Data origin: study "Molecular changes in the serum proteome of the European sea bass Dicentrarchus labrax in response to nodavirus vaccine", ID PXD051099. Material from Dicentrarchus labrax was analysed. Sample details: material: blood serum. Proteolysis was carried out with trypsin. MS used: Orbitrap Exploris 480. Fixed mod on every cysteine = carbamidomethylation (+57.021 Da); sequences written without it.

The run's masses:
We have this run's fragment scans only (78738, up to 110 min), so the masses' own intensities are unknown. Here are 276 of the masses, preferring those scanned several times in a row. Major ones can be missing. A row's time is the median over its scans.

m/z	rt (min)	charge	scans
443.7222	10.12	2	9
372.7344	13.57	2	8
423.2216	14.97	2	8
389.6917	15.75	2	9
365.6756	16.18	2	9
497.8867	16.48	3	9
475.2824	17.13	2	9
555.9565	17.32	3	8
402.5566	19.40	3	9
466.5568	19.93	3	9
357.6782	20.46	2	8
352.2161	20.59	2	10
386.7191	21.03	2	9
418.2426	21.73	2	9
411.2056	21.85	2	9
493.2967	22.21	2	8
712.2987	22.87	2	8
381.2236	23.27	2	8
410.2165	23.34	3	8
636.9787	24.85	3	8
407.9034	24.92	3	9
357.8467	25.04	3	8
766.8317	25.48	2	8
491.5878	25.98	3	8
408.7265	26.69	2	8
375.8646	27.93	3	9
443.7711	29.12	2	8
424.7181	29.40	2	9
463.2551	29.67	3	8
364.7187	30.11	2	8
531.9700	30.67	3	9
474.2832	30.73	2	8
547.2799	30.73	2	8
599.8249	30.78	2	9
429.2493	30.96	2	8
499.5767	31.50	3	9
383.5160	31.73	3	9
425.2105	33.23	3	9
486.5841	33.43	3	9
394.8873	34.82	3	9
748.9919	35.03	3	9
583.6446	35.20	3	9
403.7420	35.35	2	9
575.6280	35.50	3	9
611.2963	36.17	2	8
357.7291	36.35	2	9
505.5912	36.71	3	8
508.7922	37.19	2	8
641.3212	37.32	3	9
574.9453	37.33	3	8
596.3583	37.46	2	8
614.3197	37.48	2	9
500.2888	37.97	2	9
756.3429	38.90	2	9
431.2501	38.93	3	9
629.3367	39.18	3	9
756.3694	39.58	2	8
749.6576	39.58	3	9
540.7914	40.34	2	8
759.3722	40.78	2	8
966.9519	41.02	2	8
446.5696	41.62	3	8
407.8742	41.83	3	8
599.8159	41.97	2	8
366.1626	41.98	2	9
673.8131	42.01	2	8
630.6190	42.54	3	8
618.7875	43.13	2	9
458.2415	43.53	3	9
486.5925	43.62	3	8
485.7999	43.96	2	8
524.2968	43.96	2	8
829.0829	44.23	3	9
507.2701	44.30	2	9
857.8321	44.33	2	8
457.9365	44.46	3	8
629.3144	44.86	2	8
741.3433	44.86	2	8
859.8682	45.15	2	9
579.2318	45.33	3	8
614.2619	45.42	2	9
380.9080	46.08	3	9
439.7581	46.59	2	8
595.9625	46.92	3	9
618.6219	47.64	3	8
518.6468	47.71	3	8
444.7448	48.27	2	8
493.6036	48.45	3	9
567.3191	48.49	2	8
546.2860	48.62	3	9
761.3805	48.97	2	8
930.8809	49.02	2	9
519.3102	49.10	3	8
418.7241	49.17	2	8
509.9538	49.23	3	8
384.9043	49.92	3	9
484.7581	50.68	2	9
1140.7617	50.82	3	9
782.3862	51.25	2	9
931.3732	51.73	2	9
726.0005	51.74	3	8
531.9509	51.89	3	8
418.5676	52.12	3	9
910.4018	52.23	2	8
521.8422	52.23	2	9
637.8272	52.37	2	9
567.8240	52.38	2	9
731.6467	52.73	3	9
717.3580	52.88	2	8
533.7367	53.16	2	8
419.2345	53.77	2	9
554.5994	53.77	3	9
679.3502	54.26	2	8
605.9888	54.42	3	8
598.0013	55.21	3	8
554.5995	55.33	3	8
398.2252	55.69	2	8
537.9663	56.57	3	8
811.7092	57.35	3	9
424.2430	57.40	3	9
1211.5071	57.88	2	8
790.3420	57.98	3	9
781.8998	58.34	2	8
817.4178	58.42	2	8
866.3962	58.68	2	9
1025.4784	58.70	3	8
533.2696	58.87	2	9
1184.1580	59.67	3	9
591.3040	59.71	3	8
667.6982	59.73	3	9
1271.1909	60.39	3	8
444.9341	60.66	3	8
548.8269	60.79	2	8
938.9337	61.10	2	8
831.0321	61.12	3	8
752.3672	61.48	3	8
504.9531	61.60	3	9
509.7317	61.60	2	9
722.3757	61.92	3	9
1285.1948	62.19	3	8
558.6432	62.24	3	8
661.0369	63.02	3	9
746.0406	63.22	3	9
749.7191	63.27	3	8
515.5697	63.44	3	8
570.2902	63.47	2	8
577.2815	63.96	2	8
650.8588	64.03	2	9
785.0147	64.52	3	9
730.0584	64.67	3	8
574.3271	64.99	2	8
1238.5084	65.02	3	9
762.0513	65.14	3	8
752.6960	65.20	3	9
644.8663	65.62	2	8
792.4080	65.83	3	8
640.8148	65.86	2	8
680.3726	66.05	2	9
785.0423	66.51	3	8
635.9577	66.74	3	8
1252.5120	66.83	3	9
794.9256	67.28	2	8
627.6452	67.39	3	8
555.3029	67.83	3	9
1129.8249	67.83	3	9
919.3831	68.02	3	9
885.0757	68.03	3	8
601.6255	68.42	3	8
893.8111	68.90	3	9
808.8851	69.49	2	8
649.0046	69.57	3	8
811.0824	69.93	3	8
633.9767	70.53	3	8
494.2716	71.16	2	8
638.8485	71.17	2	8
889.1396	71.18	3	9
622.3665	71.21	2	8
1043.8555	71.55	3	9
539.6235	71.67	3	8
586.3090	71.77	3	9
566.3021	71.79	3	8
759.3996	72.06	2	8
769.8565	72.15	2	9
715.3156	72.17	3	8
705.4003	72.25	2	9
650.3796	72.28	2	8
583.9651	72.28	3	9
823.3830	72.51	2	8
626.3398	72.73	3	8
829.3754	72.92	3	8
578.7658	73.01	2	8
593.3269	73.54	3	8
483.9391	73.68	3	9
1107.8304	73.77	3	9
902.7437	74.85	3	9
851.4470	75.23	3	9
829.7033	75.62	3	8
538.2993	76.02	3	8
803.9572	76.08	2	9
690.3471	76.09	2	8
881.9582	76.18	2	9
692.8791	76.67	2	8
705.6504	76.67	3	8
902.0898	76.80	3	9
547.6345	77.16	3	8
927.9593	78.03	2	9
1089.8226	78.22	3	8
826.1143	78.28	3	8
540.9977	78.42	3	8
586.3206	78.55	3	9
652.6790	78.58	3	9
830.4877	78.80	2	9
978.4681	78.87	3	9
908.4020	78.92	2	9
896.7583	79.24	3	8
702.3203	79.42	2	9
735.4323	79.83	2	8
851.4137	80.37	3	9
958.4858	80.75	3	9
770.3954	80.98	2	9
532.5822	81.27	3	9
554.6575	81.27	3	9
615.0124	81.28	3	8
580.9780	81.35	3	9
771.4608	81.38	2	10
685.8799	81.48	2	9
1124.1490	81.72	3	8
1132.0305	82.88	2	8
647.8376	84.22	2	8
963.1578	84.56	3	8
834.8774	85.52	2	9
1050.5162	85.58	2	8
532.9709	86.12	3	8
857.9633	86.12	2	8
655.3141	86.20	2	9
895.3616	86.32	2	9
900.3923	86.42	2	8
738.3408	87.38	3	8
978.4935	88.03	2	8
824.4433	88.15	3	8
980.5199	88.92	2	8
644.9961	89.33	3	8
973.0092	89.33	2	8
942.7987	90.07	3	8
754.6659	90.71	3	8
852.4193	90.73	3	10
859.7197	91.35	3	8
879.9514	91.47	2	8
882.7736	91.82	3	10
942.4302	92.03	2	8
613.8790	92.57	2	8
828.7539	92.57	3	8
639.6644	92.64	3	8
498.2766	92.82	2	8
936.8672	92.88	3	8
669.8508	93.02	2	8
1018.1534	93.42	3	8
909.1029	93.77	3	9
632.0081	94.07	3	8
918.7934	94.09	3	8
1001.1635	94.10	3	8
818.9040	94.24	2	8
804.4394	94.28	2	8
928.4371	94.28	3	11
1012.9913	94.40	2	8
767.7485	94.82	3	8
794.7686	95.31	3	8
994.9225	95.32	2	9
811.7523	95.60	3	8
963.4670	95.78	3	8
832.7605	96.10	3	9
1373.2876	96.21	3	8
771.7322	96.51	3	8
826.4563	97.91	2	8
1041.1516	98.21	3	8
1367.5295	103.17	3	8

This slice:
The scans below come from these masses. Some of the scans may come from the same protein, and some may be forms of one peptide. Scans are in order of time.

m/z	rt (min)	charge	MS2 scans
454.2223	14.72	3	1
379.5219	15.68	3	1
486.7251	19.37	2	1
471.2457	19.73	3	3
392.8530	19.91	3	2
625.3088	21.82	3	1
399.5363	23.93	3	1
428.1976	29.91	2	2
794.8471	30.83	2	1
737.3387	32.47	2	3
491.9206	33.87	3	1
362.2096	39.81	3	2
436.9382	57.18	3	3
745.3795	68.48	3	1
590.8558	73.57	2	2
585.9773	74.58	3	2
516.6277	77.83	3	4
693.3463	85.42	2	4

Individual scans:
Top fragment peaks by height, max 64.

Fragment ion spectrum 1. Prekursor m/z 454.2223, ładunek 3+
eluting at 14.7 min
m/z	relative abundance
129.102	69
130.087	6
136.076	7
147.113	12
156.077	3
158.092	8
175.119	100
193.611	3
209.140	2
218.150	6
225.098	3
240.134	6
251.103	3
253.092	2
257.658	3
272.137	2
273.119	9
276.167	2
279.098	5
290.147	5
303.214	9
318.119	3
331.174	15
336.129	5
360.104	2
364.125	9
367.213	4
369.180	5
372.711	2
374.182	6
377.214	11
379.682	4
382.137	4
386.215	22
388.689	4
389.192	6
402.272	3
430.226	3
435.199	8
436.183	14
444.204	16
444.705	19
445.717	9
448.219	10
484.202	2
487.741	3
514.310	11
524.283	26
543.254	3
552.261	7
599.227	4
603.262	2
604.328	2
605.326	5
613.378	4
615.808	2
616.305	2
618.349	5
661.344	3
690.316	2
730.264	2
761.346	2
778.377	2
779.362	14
Assignment: EKEDDMVKPNR
Match probability: 99%
Alternative assignments: nothing close
Protein: ferroxidase (f5, A0A8C4P120)
Explained peaks:
y1-NH3	158.092
y1	175.119
y3++	193.611
b2-H2O	240.134
y4++	257.658
y2-NH3	272.137
int EDD	360.104
b3-H2O	369.180
y6++	372.711
y3	386.215
y7++	430.226
p-H2O+++	448.219
b4-H2O	484.202
y8++	487.741
y4	514.310
y9-H2O++	543.254
y9++	552.261
b5-H2O	599.227
y5	613.378
y10++	616.305
b6-H2O	730.264

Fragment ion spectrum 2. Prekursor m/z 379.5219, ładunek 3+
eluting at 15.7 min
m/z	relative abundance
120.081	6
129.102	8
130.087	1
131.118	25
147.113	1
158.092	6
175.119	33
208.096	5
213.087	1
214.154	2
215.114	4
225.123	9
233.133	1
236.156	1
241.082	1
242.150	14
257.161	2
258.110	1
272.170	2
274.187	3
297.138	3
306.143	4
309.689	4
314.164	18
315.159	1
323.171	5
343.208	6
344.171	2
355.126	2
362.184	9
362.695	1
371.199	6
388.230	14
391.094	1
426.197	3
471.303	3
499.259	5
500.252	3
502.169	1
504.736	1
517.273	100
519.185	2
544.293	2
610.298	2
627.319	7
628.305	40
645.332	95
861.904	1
Assignment: KCDDFKAPR
Match probability: 90%
Alternative assignments: nothing close
Protein: ferroxidase (f5, A0A8C4P120)
Explained peaks:
imm F	120.081
y1-NH3	158.092
y1	175.119
y4++	236.156
y2	272.170
y5++	309.689
y3	343.208
y4	471.303
y8++	504.736
b4	519.185

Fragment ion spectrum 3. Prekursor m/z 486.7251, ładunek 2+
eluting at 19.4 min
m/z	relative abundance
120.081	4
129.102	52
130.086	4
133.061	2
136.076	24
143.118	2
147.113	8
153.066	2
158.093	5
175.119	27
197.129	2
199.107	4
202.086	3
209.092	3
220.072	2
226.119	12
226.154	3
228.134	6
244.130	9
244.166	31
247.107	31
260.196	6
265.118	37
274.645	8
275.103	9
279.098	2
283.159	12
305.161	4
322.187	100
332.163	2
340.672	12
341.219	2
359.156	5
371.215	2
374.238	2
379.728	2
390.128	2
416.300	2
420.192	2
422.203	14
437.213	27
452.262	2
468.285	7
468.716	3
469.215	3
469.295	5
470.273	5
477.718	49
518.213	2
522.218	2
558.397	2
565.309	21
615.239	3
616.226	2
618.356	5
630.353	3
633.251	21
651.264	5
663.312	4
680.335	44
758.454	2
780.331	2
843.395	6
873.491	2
Assignment: EYDKDFR
Match probability: 99%
Alternative assignments: nothing close
Protein: ferroxidase (f5, A0A8C4P120)
Explained peaks:
imm F	120.081
imm Y	136.076
y1-NH3	158.093
y1	175.119
int DK	244.130
a2	265.118
y4-NH3++	274.645
b2-H2O	275.103
int YD	279.098
y4++	283.159
y2-NH3	305.161
y2	322.187
y5++	340.672
int DKD	359.156
b3-H2O	390.128
y3-NH3	420.192
y6++	422.203
y3	437.213
p-H2O++	477.718
int YDKD	522.218
y4	565.309
b5-H2O	633.251
b5	651.264
y5-NH3	663.312
y5	680.335
y6	843.395

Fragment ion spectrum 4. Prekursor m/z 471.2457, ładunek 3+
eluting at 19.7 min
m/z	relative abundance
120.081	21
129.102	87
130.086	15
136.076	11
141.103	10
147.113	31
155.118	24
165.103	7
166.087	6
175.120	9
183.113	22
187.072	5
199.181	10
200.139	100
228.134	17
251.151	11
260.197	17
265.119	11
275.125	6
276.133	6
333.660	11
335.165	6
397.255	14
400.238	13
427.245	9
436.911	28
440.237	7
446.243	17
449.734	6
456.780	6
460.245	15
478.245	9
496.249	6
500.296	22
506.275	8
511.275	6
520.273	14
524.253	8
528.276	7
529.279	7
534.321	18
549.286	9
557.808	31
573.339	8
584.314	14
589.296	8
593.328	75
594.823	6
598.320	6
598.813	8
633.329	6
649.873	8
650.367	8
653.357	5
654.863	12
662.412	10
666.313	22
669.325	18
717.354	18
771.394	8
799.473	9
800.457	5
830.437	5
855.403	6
Assignment: SKVNKADPDFYK
Match probability: 90%
Alternative assignments: nothing close
Protein: ferroxidase (f5, A0A8C4P120)
Explained peaks:
imm F	120.081
y1-H2O	129.102
y1-NH3	130.086
imm Y	136.076
y1	147.113
y5++	335.165
b9++	478.245
y5	669.325

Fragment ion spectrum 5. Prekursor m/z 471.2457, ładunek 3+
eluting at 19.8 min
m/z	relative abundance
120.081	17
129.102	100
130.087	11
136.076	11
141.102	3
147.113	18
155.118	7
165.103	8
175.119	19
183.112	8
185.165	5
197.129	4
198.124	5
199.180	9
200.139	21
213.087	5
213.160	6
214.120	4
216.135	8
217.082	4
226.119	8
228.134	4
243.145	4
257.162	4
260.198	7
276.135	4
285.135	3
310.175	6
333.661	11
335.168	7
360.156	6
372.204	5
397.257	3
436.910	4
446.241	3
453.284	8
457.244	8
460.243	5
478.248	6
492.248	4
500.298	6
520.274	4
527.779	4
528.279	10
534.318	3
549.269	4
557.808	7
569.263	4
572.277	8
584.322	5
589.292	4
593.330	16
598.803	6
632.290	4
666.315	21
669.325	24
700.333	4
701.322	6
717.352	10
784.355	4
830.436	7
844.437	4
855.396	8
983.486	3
The same precursor as scan 4 and at about the same time. Recurring here: that scan's b9++, y1, y5 and y5++.
Assignment: SKVNKADPDFYK
Match probability: 99%
Alternative assignments: nothing close
Protein: ferroxidase (f5, A0A8C4P120)
Explained peaks:
imm F	120.081
y1-H2O	129.102
y1-NH3	130.087
imm Y	136.076
y1	147.113
b2-H2O	198.124
b2	216.135
y2	310.175
y5++	335.168
int PDF	360.156
b7++	372.204
y3	457.244
b9++	478.248
y8++	492.248
y9++	549.269
y4	572.277
y10++	598.803
y5	669.325
y6	784.355
y7	855.396
y8	983.486

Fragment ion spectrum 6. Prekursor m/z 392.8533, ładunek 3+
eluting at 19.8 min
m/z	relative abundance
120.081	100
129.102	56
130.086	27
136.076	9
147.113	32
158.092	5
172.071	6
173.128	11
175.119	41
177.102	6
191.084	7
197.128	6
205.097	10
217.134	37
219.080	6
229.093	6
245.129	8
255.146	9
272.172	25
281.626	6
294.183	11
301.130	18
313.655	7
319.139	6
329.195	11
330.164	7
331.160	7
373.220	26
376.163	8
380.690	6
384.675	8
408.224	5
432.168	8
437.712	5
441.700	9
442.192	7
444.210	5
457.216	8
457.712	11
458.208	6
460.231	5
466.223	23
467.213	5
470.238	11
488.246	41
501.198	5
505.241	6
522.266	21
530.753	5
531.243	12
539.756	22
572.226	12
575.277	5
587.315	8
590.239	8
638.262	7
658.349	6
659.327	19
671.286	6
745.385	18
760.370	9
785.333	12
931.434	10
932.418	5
Assignment: MYHSAVDTPR
Match probability: 99%
Alternative assignments: nothing close
Protein: ferroxidase (f5, A0A8C4P120)
Explained peaks:
imm Y	136.076
y1-NH3	158.092
y1	175.119
y2-NH3	255.146
y2	272.172
y3	373.220
b3	432.168
y4-H2O	470.238
y4	488.246
b5-H2O	572.226
y5	587.315
b5	590.239
y6	658.349
y7	745.385

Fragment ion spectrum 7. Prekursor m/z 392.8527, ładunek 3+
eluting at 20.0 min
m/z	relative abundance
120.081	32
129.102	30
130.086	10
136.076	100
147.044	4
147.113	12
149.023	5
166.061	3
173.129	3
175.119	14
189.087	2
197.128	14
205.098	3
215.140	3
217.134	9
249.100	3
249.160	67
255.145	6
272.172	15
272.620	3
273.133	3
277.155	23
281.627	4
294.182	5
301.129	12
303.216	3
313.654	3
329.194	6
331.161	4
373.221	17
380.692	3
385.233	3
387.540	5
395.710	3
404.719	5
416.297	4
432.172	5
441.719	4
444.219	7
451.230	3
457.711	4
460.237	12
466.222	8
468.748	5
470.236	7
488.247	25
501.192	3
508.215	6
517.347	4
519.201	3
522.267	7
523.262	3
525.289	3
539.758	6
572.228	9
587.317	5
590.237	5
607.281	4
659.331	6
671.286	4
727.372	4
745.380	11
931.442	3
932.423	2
The same precursor as scan 6 and at about the same time. The peaks in common include scan 6's b3, b5, y1, y2, y3, y4, y5 and y7.
Assignment: MYHSAVDTPR
Match probability: 99%
Alternative assignments: nothing close
Protein: ferroxidase (f5, A0A8C4P120)
Explained peaks:
imm Y	136.076
y1	175.119
y2-NH3	255.145
y2	272.172
y3	373.221
b3	432.172
y8++	441.719
y4-H2O	470.236
y4	488.247
b4-H2O	501.192
b4	519.201
y9++	523.262
b5-H2O	572.228
y5	587.317
b5	590.237
b6-H2O	671.286
y7-H2O	727.372
y7	745.380

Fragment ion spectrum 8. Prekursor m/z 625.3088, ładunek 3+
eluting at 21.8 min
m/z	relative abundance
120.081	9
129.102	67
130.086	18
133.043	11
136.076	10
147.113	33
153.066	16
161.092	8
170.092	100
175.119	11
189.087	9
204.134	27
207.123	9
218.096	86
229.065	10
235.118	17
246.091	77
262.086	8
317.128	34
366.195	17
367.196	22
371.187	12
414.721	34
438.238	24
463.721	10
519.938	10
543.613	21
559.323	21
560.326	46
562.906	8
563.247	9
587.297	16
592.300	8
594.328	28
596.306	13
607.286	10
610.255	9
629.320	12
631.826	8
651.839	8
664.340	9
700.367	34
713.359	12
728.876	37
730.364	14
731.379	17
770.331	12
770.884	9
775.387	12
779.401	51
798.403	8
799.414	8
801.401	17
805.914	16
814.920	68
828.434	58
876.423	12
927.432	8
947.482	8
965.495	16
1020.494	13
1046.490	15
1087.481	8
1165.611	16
Assignment: NMATGPHSIHPHGVAYGK
Match probability: 99%
Alternative assignments: nothing close
Protein: ferroxidase (f5, A0A8C4P120)
Explained peaks:
y1-H2O	129.102
y1-NH3	130.086
imm Y	136.076
y1	147.113
y2	204.134
int PH-CO	207.123
a2	218.096
b2-NH3	229.065
int PH	235.118
b2	246.091
b3	317.128
y7++	366.195
y3	367.196
y8++	414.721
y4	438.238
y15+++	519.938
y16+++	543.613
y17+++	587.297
y6	594.328
y12++	651.839
y13++	700.367
y14++	728.876
y7	731.379
y15-NH3++	770.884
y15++	779.401
y16-H2O++	805.914
y16++	814.920
y8	828.434
y9	965.495
b10	1046.490
y11	1165.611

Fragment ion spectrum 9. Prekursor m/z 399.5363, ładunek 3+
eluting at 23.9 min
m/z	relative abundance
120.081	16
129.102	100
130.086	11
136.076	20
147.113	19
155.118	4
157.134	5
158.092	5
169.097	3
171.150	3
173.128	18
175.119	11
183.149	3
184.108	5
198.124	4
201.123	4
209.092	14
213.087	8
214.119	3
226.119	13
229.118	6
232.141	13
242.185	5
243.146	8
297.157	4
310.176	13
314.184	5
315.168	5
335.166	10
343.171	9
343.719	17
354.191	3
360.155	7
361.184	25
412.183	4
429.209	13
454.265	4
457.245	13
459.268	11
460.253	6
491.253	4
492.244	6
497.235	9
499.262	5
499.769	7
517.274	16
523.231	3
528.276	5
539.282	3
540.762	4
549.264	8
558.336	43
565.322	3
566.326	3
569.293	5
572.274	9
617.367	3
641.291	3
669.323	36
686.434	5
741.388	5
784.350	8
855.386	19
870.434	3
Compared with scan 4, this peptide measures about 215.13 Da lighter. Recurring here: that scan's y1, y5 and y5++.
Assignment: VNKADPDFYK
Match probability: 99%
Alternative assignments: nothing close
Protein: ferroxidase (f5, A0A8C4P120)
Explained peaks:
imm F	120.081
y1-H2O	129.102
y1-NH3	130.086
imm Y	136.076
y1	147.113
b4-H2O++	198.124
b2	214.119
y2	310.176
int NKA	314.184
int KAD	315.168
y5++	335.166
int PDF	360.155
int NKAD	429.209
y3	457.245
y8++	492.244
b5	528.276
y9++	549.264
y4	572.274
y5	669.323
y6	784.350
y7	855.386

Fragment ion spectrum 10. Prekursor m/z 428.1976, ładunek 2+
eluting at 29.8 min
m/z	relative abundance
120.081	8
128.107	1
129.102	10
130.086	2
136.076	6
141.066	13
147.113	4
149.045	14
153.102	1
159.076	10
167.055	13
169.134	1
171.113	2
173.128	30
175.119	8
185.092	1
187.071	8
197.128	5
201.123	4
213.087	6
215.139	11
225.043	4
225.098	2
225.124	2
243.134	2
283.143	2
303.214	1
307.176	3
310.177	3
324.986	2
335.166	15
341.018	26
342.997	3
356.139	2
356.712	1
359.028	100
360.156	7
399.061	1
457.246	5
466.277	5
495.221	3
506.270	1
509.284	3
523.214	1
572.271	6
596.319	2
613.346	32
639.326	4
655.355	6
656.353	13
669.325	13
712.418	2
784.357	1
Against scan 9, this peptide measures about 341.21 Da lighter. Shared peaks include scan 9's y1, y2, y3, y4, y5, y5++ and y6. Shifted by that mass: scan 9's b5 to 187.071 (b2 here).
Assignment: ADPDFYK
Match probability: 99%
Alternative assignments: nothing close
Protein: ferroxidase (f5, A0A8C4P120)
Explained peaks:
imm F	120.081
y1-H2O	129.102
y1-NH3	130.086
imm Y	136.076
y1	147.113
a2	159.076
b2	187.071
y2	310.177
y5++	335.166
y3	457.246
y4	572.271
y5	669.325
y6	784.357

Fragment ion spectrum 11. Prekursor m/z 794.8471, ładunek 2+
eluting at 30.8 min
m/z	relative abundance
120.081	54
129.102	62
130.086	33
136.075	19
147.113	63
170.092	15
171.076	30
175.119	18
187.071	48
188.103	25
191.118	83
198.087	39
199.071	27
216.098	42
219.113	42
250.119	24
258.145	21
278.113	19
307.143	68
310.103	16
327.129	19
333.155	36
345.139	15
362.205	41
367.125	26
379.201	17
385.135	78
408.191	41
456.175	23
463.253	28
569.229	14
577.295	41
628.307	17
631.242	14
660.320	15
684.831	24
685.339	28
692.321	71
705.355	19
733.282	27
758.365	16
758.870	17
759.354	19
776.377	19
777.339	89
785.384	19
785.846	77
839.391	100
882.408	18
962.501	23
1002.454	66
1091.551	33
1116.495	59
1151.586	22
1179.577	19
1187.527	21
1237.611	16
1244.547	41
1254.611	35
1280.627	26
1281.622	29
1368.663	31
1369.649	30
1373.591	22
Assignment: QSEGANYFDNTSQK
Match probability: 99%
Alternative assignments: nothing close
Protein: ferroxidase (f5, A0A8C4P120)
Explained peaks:
imm F	120.081
y1-H2O	129.102
y1-NH3	130.086
imm Y	136.075
y1	147.113
int EG	187.071
a2	188.103
b2-H2O	198.087
b2-NH3	199.071
b2	216.098
int NY-CO	250.119
y2-NH3	258.145
int NY	278.113
b3-H2O	327.129
b3	345.139
y3	362.205
b4-NH3	385.135
b5-NH3	456.175
y4	463.253
b6-H2O	569.229
y5	577.295
y6	692.321
b7-NH3	733.282
p-H2O++	785.846
y7	839.391
y8	1002.454
y9	1116.495
y10	1187.527
y11	1244.547
y12	1373.591

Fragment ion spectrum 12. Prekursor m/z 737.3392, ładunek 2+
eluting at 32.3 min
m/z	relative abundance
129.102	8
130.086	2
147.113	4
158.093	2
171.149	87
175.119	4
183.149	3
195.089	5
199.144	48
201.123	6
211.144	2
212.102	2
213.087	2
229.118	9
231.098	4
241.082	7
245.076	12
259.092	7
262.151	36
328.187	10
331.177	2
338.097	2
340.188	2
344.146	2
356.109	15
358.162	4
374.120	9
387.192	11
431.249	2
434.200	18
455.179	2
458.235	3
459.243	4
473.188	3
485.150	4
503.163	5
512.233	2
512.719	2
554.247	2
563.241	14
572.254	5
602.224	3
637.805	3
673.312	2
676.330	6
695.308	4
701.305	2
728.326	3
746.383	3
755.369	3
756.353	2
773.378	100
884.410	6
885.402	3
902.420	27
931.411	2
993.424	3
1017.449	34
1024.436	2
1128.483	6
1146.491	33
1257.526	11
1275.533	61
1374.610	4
Assignment: VVEEDEPLEGDSR
Match probability: 99%
Alternative assignments: nothing close
Protein: ferroxidase (f5, A0A8C4P120)
Explained peaks:
y1-NH3	158.093
a2	171.149
y1	175.119
int PL-CO	183.149
b2	199.144
int VE-CO	201.123
int PL	211.144
int VE	229.118
int EE-CO	231.098
int EE-H2O	241.082
int ED	245.076
int EE	259.092
y2	262.151
b3	328.187
int EPL	340.188
int EED-H2O	356.109
int VEE	358.162
int EED	374.120
y7++	387.192
y4	434.200
int VEED	473.188
int EEDE	503.163
int PLEGD	512.233
b5-H2O	554.247
y5	563.241
b5	572.254
y6	676.330
b6	701.305
p-H2O++	728.326
y7-H2O	755.369
y7-NH3	756.353
y7	773.378
y8-H2O	884.410
y8-NH3	885.402
y8	902.420
y9	1017.449
y10-H2O	1128.483
y10	1146.491
y11-H2O	1257.526
y11	1275.533
y12	1374.610

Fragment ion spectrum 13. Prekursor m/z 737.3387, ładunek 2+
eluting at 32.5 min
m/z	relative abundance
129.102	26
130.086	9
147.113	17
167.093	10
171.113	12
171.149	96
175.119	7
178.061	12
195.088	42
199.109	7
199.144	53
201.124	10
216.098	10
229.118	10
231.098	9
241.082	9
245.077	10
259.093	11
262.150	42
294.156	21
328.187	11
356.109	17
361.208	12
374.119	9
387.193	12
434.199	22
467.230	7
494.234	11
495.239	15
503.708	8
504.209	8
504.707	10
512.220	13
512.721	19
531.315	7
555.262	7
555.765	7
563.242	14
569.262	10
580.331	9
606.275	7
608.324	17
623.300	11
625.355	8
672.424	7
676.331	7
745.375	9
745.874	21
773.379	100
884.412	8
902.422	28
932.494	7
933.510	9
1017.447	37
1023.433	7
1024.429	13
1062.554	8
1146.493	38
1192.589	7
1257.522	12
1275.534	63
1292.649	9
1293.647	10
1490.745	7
The same precursor as scan 12 and at about the same time. Shared peaks include scan 12's y5, y6, y7, y7++, y8, y9, y10 and y11.
Assignment: VVEEDEPLEGDSR
Match probability: 99%
Alternative assignments: nothing close
Protein: ferroxidase (f5, A0A8C4P120)
Explained peaks:
a2	171.149
y1	175.119
b2	199.144
int VE-CO	201.124
int VE	229.118
int EE-CO	231.098
int EE-H2O	241.082
int ED	245.077
int EE	259.093
y2	262.150
b3	328.187
int EED-H2O	356.109
int EED	374.119
y7++	387.193
y4	434.199
y5	563.242
y6	676.331
y7	773.379
y8-H2O	884.412
y8	902.422
y9	1017.447
y10	1146.493
y11-H2O	1257.522
y11	1275.534

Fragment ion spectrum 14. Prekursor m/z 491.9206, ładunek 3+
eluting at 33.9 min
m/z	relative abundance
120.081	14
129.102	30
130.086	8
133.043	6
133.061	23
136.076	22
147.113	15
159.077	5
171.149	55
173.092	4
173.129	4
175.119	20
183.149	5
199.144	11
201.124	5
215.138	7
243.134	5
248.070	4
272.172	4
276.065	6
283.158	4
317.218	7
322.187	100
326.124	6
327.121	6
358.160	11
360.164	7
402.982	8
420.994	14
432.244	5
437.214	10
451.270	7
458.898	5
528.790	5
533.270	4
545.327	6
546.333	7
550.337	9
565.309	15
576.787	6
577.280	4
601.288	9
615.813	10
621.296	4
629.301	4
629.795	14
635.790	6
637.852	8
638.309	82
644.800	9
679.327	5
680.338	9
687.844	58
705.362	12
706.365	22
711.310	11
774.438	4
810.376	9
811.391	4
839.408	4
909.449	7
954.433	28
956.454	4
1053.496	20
Relative to scan 3, this peptide measures about 501.30 Da heavier. Recurring here: that scan's y1, y2, y3, y4, y4++ and y5.
Assignment: VVFREYDKDFR
Match probability: 99%
Alternative assignments: nothing close
Protein: ferroxidase (f5, A0A8C4P120)
Explained peaks:
imm F	120.081
imm Y	136.076
a2	171.149
y1	175.119
b2	199.144
y4++	283.158
y2	322.187
y3	437.214
y10+++	458.898
y4	565.309
b9++	576.787
y9-H2O++	629.301
y9-NH3++	629.795
y9++	638.309
y10-NH3++	679.327
y5	680.338
y10++	687.844
b7	909.449
y7-H2O	954.433
Probable second peptide in the scan: DCCLDGIK [z=2] - y1 147.113, b2 276.065, y3 317.218, y4 432.244, y5 545.327, y6 705.362

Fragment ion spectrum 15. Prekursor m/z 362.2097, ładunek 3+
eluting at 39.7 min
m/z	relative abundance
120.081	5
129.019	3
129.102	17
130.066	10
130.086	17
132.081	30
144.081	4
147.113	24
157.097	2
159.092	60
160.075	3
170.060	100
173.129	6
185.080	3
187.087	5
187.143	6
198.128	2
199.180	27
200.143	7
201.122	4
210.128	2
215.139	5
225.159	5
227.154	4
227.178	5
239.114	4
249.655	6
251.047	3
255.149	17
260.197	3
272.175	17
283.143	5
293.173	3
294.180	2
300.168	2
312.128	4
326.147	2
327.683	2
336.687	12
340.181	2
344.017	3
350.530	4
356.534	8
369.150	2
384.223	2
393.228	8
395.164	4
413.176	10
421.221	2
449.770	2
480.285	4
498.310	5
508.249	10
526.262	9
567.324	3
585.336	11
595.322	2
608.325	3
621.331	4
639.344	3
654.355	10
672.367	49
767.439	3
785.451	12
Assignment: WLLSSHTIK
Match probability: 99%
Alternative assignments: nothing close
Protein: ferroxidase (f5, A0A8C4P120)
Explained peaks:
y1-H2O	129.102
y1-NH3	130.086
y1	147.113
imm W	159.092
int LS-CO	173.129
int TI-CO	187.143
int LS	201.122
int TI	215.139
int HT	239.114
y4++	249.655
y2	260.197
a2	272.175
y5++	293.173
b2	300.168
int SSH	312.128
int SHT	326.147
y6-H2O++	327.683
y6++	336.687
p-NH3+++	356.534
y7-H2O++	384.223
y7++	393.228
int SSHT	413.176
y8++	449.770
y5-H2O	567.324
y5	585.336
y6-H2O	654.355
y6	672.367
y7-H2O	767.439
y7	785.451

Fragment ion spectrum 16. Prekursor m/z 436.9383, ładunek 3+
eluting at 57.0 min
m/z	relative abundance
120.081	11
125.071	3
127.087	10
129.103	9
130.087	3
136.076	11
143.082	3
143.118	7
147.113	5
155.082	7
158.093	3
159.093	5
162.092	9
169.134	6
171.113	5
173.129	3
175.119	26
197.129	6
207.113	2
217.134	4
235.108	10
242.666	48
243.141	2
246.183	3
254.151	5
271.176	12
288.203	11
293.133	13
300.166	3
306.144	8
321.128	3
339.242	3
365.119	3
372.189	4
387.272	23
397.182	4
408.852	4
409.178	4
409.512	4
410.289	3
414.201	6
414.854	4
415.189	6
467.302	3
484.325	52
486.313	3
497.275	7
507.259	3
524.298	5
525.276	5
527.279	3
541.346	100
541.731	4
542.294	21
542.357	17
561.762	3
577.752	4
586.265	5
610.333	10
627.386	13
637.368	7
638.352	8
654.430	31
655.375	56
Assignment: KNELGILGPVIR
Match probability: 99%
Alternative assignments: nothing close
Protein: ferroxidase (f5, A0A8C4P120)
Explained peaks:
int GP-CO	127.087
int LG-CO	143.118
int GP	155.082
y1-NH3	158.093
int PV-CO	169.134
int LG	171.113
y1	175.119
int PV	197.129
y4++	242.666
int GPV	254.151
y5++	271.176
y2	288.203
b3	372.189
y3	387.272
int NELG	414.201
y4-NH3	467.302
y4	484.325
y5	541.346
b5	542.294
a6	627.386
b6-H2O	637.368
b6-NH3	638.352
y6	654.430
b6	655.375

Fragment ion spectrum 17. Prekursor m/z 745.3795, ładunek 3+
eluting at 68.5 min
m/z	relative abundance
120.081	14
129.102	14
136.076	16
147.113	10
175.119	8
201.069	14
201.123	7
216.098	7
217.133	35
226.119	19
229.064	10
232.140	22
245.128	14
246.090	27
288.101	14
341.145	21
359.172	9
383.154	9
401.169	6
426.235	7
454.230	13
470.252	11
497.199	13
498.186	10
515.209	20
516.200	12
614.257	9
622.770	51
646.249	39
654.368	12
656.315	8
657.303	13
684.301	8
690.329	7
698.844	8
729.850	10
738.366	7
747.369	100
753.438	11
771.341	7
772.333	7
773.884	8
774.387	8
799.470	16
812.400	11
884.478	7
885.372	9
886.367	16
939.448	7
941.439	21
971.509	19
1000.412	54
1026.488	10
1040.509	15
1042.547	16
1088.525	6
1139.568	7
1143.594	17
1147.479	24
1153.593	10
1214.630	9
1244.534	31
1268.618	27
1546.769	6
Assignment: MSSVGLISGSTATASMVALHTGR
Match probability: 99%
Alternative assignments: nothing close
Protein: ferroxidase (f5, A0A8C4P120)
Explained peaks:
y1	175.119
b2-H2O	201.069
y2	232.140
b3-H2O	288.101
y4	470.252
y6	654.368
y7	753.438
y16++	773.884
y16++ isotope	774.387
y8	884.478
y9	971.509
y10	1042.547
y11	1143.594
y12	1214.630
y16	1546.769

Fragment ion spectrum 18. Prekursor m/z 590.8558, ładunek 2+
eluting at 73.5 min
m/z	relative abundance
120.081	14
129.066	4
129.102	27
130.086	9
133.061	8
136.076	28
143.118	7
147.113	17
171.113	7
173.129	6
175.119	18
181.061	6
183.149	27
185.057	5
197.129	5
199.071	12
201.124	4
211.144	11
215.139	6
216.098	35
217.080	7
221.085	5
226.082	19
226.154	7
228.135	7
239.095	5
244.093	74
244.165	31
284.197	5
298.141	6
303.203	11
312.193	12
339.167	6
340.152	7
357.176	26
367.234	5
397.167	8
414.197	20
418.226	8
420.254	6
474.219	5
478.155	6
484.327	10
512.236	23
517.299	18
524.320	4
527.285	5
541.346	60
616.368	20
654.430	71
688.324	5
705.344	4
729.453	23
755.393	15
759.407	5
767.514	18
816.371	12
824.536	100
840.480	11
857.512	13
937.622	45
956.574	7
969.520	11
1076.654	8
Compared with scan 16, this peptide measures about 128.10 Da lighter. The peaks in common include that scan's y1, y4, y5 and y6. Shifted by that mass: that scan's b3 to 244.093 (b2 here), b5 to 414.197 (b4 here), b6 to 527.285 (b5 here).
Assignment: NELGILGPVIR
Match probability: 99%
Alternative assignments: nothing close
Protein: ferroxidase (f5, A0A8C4P120)
Explained peaks:
int LG-CO	143.118
int LG	171.113
y1	175.119
int PV	197.129
a2	216.098
b2-H2O	226.082
b2	244.093
int LGI	284.197
b3-H2O	339.167
b3-NH3	340.152
b3	357.176
int LGPV	367.234
b4	414.197
y4	484.327
y5-NH3	524.320
b5	527.285
y5	541.346
y6	654.430
y7	767.514
y8	824.536
y9	937.622

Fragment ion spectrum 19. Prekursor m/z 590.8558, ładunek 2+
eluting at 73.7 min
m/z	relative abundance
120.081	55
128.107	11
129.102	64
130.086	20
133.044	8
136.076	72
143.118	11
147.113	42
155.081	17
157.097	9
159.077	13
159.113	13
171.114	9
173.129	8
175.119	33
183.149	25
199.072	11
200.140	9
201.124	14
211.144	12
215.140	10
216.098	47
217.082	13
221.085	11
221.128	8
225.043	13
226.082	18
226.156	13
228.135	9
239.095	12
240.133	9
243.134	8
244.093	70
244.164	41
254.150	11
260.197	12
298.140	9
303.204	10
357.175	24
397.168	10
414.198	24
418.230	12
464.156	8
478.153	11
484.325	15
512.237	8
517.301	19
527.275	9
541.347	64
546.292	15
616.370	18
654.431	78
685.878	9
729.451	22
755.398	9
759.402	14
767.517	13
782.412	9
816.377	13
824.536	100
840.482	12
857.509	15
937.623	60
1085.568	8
The same precursor as scan 18 and at about the same time. Recurring here: scan 18's b5, y1, y4, y5, y6, y7, y8 and y9.
Assignment: NELGILGPVIR
Match probability: 99%
Alternative assignments: nothing close
Protein: ferroxidase (f5, A0A8C4P120)
Explained peaks:
int LG-CO	143.118
int GP	155.081
int LG	171.114
y1	175.119
int EL-CO	215.140
a2	216.098
b2-H2O	226.082
int EL	243.134
b2	244.093
int GPV	254.150
b3	357.175
b4-NH3	397.168
b4	414.198
y4	484.325
b5	527.275
y5	541.347
y6	654.431
y7	767.517
y8	824.536
y9	937.623

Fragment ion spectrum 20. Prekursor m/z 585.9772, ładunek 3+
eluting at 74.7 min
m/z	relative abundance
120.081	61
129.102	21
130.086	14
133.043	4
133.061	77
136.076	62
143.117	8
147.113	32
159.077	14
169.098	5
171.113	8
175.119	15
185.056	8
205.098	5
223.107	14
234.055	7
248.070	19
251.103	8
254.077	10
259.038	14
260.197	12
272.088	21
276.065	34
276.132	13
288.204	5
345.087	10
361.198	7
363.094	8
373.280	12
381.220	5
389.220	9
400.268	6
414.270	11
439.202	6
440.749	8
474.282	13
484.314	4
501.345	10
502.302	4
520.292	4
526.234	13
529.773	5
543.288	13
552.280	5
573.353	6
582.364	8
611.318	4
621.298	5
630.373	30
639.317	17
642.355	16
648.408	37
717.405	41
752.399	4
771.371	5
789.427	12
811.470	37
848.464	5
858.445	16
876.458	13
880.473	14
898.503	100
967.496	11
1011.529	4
Assignment: LTRGDVFSYSGVLWR
Match probability: 99%
Alternative assignments: nothing close
Protein: ferroxidase (f5, A0A8C4P120)
Explained peaks:
imm F	120.081
imm Y	136.076
y1	175.119
y2	361.198
y3	474.282
b5	543.288
y4	573.353
y5	630.373
b6	642.355
y6	717.405
b7	789.427
a8	848.464
b8-H2O	858.445
b8	876.458
y7	880.473
y8	967.496

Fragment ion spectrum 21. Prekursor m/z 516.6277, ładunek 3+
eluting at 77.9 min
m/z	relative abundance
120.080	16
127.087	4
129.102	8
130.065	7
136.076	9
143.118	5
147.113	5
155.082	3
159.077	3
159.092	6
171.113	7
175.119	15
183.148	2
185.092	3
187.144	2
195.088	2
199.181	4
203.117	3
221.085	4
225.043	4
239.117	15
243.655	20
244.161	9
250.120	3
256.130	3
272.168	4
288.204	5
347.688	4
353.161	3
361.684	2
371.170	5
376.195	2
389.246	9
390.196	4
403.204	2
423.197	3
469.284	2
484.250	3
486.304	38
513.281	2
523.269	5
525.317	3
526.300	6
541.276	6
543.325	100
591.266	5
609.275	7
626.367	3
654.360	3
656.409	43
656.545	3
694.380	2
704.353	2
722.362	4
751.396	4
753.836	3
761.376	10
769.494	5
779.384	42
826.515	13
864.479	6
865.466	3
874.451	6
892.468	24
Assignment: THPSWLGLLGPTLR
Match probability: 99%
Alternative assignments: nothing close
Protein: ferroxidase (f5, A0A8C4P120)
Explained peaks:
int GP-CO	127.087
int LG-CO	143.118
int GP	155.082
imm W	159.092
int LG	171.113
y1	175.119
int PS	185.092
b2	239.117
y4++	243.655
int GPT	256.130
y5++	272.168
y2	288.204
int PSW-H2O	353.161
b6++	361.684
int PSW	371.170
y3	389.246
b7++	390.196
b4	423.197
y4	486.304
y5-H2O	525.317
y5-NH3	526.300
int PSWLG	541.276
y5	543.325
b5-H2O	591.266
b5	609.275
int PSWLGL	654.360
y6	656.409
b6-H2O	704.353
b6	722.362
b7-H2O	761.376
y7	769.494
b7	779.384
y8	826.515
a8	864.479
b8-H2O	874.451
b8	892.468

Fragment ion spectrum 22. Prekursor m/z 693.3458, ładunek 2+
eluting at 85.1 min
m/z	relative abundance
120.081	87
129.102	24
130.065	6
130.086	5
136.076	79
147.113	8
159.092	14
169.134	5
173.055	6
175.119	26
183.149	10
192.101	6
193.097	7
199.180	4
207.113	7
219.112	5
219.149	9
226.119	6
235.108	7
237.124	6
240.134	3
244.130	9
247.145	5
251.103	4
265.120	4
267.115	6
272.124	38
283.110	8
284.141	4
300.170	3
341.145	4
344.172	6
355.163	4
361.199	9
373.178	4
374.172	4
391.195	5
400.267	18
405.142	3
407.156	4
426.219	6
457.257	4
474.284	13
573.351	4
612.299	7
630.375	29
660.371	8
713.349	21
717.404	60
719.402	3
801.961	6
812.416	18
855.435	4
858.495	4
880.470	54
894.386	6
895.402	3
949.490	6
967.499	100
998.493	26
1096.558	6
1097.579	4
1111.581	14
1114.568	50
Compared with scan 20, the neutral mass is about 370.23 Da lighter. Shared peaks include scan 20's y1, y2, y3, y4, y5, y6, y7 and y8. Moved by the same mass: that scan's b5 to 173.055 (b2 here), b6 to 272.124 (b3 here).
Assignment: GDVFSYSGVLWR
Match probability: 99%
Alternative assignments: nothing close
Protein: ferroxidase (f5, A0A8C4P120)
Explained peaks:
imm F	120.081
imm Y	136.076
imm W	159.092
b2	173.055
y1	175.119
int FS-CO	207.113
int VF-CO	219.149
int FS	235.108
a3	244.130
int VF	247.145
int SY	251.103
b3	272.124
int LW	300.170
y2-NH3	344.172
y2	361.199
y3-NH3	457.257
y3	474.284
y4	573.351
y5	630.375
y6	717.404
y7	880.470
y8-H2O	949.490
y8	967.499
y9-H2O	1096.558
y9	1114.568

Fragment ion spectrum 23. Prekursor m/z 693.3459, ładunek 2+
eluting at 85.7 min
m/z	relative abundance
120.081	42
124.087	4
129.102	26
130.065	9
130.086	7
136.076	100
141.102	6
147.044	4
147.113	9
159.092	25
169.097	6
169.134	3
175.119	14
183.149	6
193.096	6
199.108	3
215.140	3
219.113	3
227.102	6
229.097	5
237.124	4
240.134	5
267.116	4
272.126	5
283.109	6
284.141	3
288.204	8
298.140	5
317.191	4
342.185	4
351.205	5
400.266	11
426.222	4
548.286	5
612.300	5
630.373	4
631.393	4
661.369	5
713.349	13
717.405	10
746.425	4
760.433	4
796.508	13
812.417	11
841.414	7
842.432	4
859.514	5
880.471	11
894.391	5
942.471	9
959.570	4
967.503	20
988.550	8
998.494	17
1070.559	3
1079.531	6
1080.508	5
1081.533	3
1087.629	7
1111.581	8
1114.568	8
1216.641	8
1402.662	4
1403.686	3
The same precursor as scan 22. Shared peaks include that scan's b3, y1, y5, y6, y7, y8 and y9.
Assignment: GDVFSYSGVLWR
Match probability: 98%
Alternative assignments: nothing close
Protein: ferroxidase (f5, A0A8C4P120)
Explained peaks:
imm F	120.081
imm Y	136.076
imm W	159.092
y1	175.119
b3	272.126
y5	630.373
y6	717.405
y7	880.471
y8	967.503
y9	1114.568

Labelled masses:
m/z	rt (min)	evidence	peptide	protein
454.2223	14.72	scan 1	EKEDDMVKPNR	ferroxidase (A0A8C4P120)
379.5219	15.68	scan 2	KCDDFKAPR	ferroxidase (A0A8C4P120)
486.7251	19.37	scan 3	EYDKDFR	ferroxidase (A0A8C4P120)
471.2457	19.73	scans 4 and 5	SKVNKADPDFYK	ferroxidase (A0A8C4P120)
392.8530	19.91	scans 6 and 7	MYHSAVDTPR	ferroxidase (A0A8C4P120)
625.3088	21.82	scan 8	NMATGPHSIHPHGVAYGK	ferroxidase (A0A8C4P120)
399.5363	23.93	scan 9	VNKADPDFYK	ferroxidase (A0A8C4P120)
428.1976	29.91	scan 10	ADPDFYK	ferroxidase (A0A8C4P120)
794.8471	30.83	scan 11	QSEGANYFDNTSQK	ferroxidase (A0A8C4P120)
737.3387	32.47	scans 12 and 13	VVEEDEPLEGDSR	ferroxidase (A0A8C4P120)
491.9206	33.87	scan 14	VVFREYDKDFR	ferroxidase (A0A8C4P120)
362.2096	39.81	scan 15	WLLSSHTIK	ferroxidase (A0A8C4P120)
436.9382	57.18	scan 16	KNELGILGPVIR	ferroxidase (A0A8C4P120)
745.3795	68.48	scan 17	MSSVGLISGSTATASMVALHTGR	ferroxidase (A0A8C4P120)
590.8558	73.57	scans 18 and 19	NELGILGPVIR	ferroxidase (A0A8C4P120)
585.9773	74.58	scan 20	LTRGDVFSYSGVLWR	ferroxidase (A0A8C4P120)
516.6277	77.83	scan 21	THPSWLGLLGPTLR	ferroxidase (A0A8C4P120)
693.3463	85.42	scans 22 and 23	GDVFSYSGVLWR	ferroxidase (A0A8C4P120)

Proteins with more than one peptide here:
- Scans 1, 2, 3, 4, 5, 6, 7, 8, 9, 10, 11, 12, 13, 14, 15, 16, 17, 18, 19, 20, 21, 22 and 23: 18 peptides of ferroxidase (f5, A0A8C4P120). These scans cover residues 62-72, 76-89, 102-144, 287-318, 332-340, 418-429, 488-500, 505-514, 571-582 and 947-961 of its 1987 residues.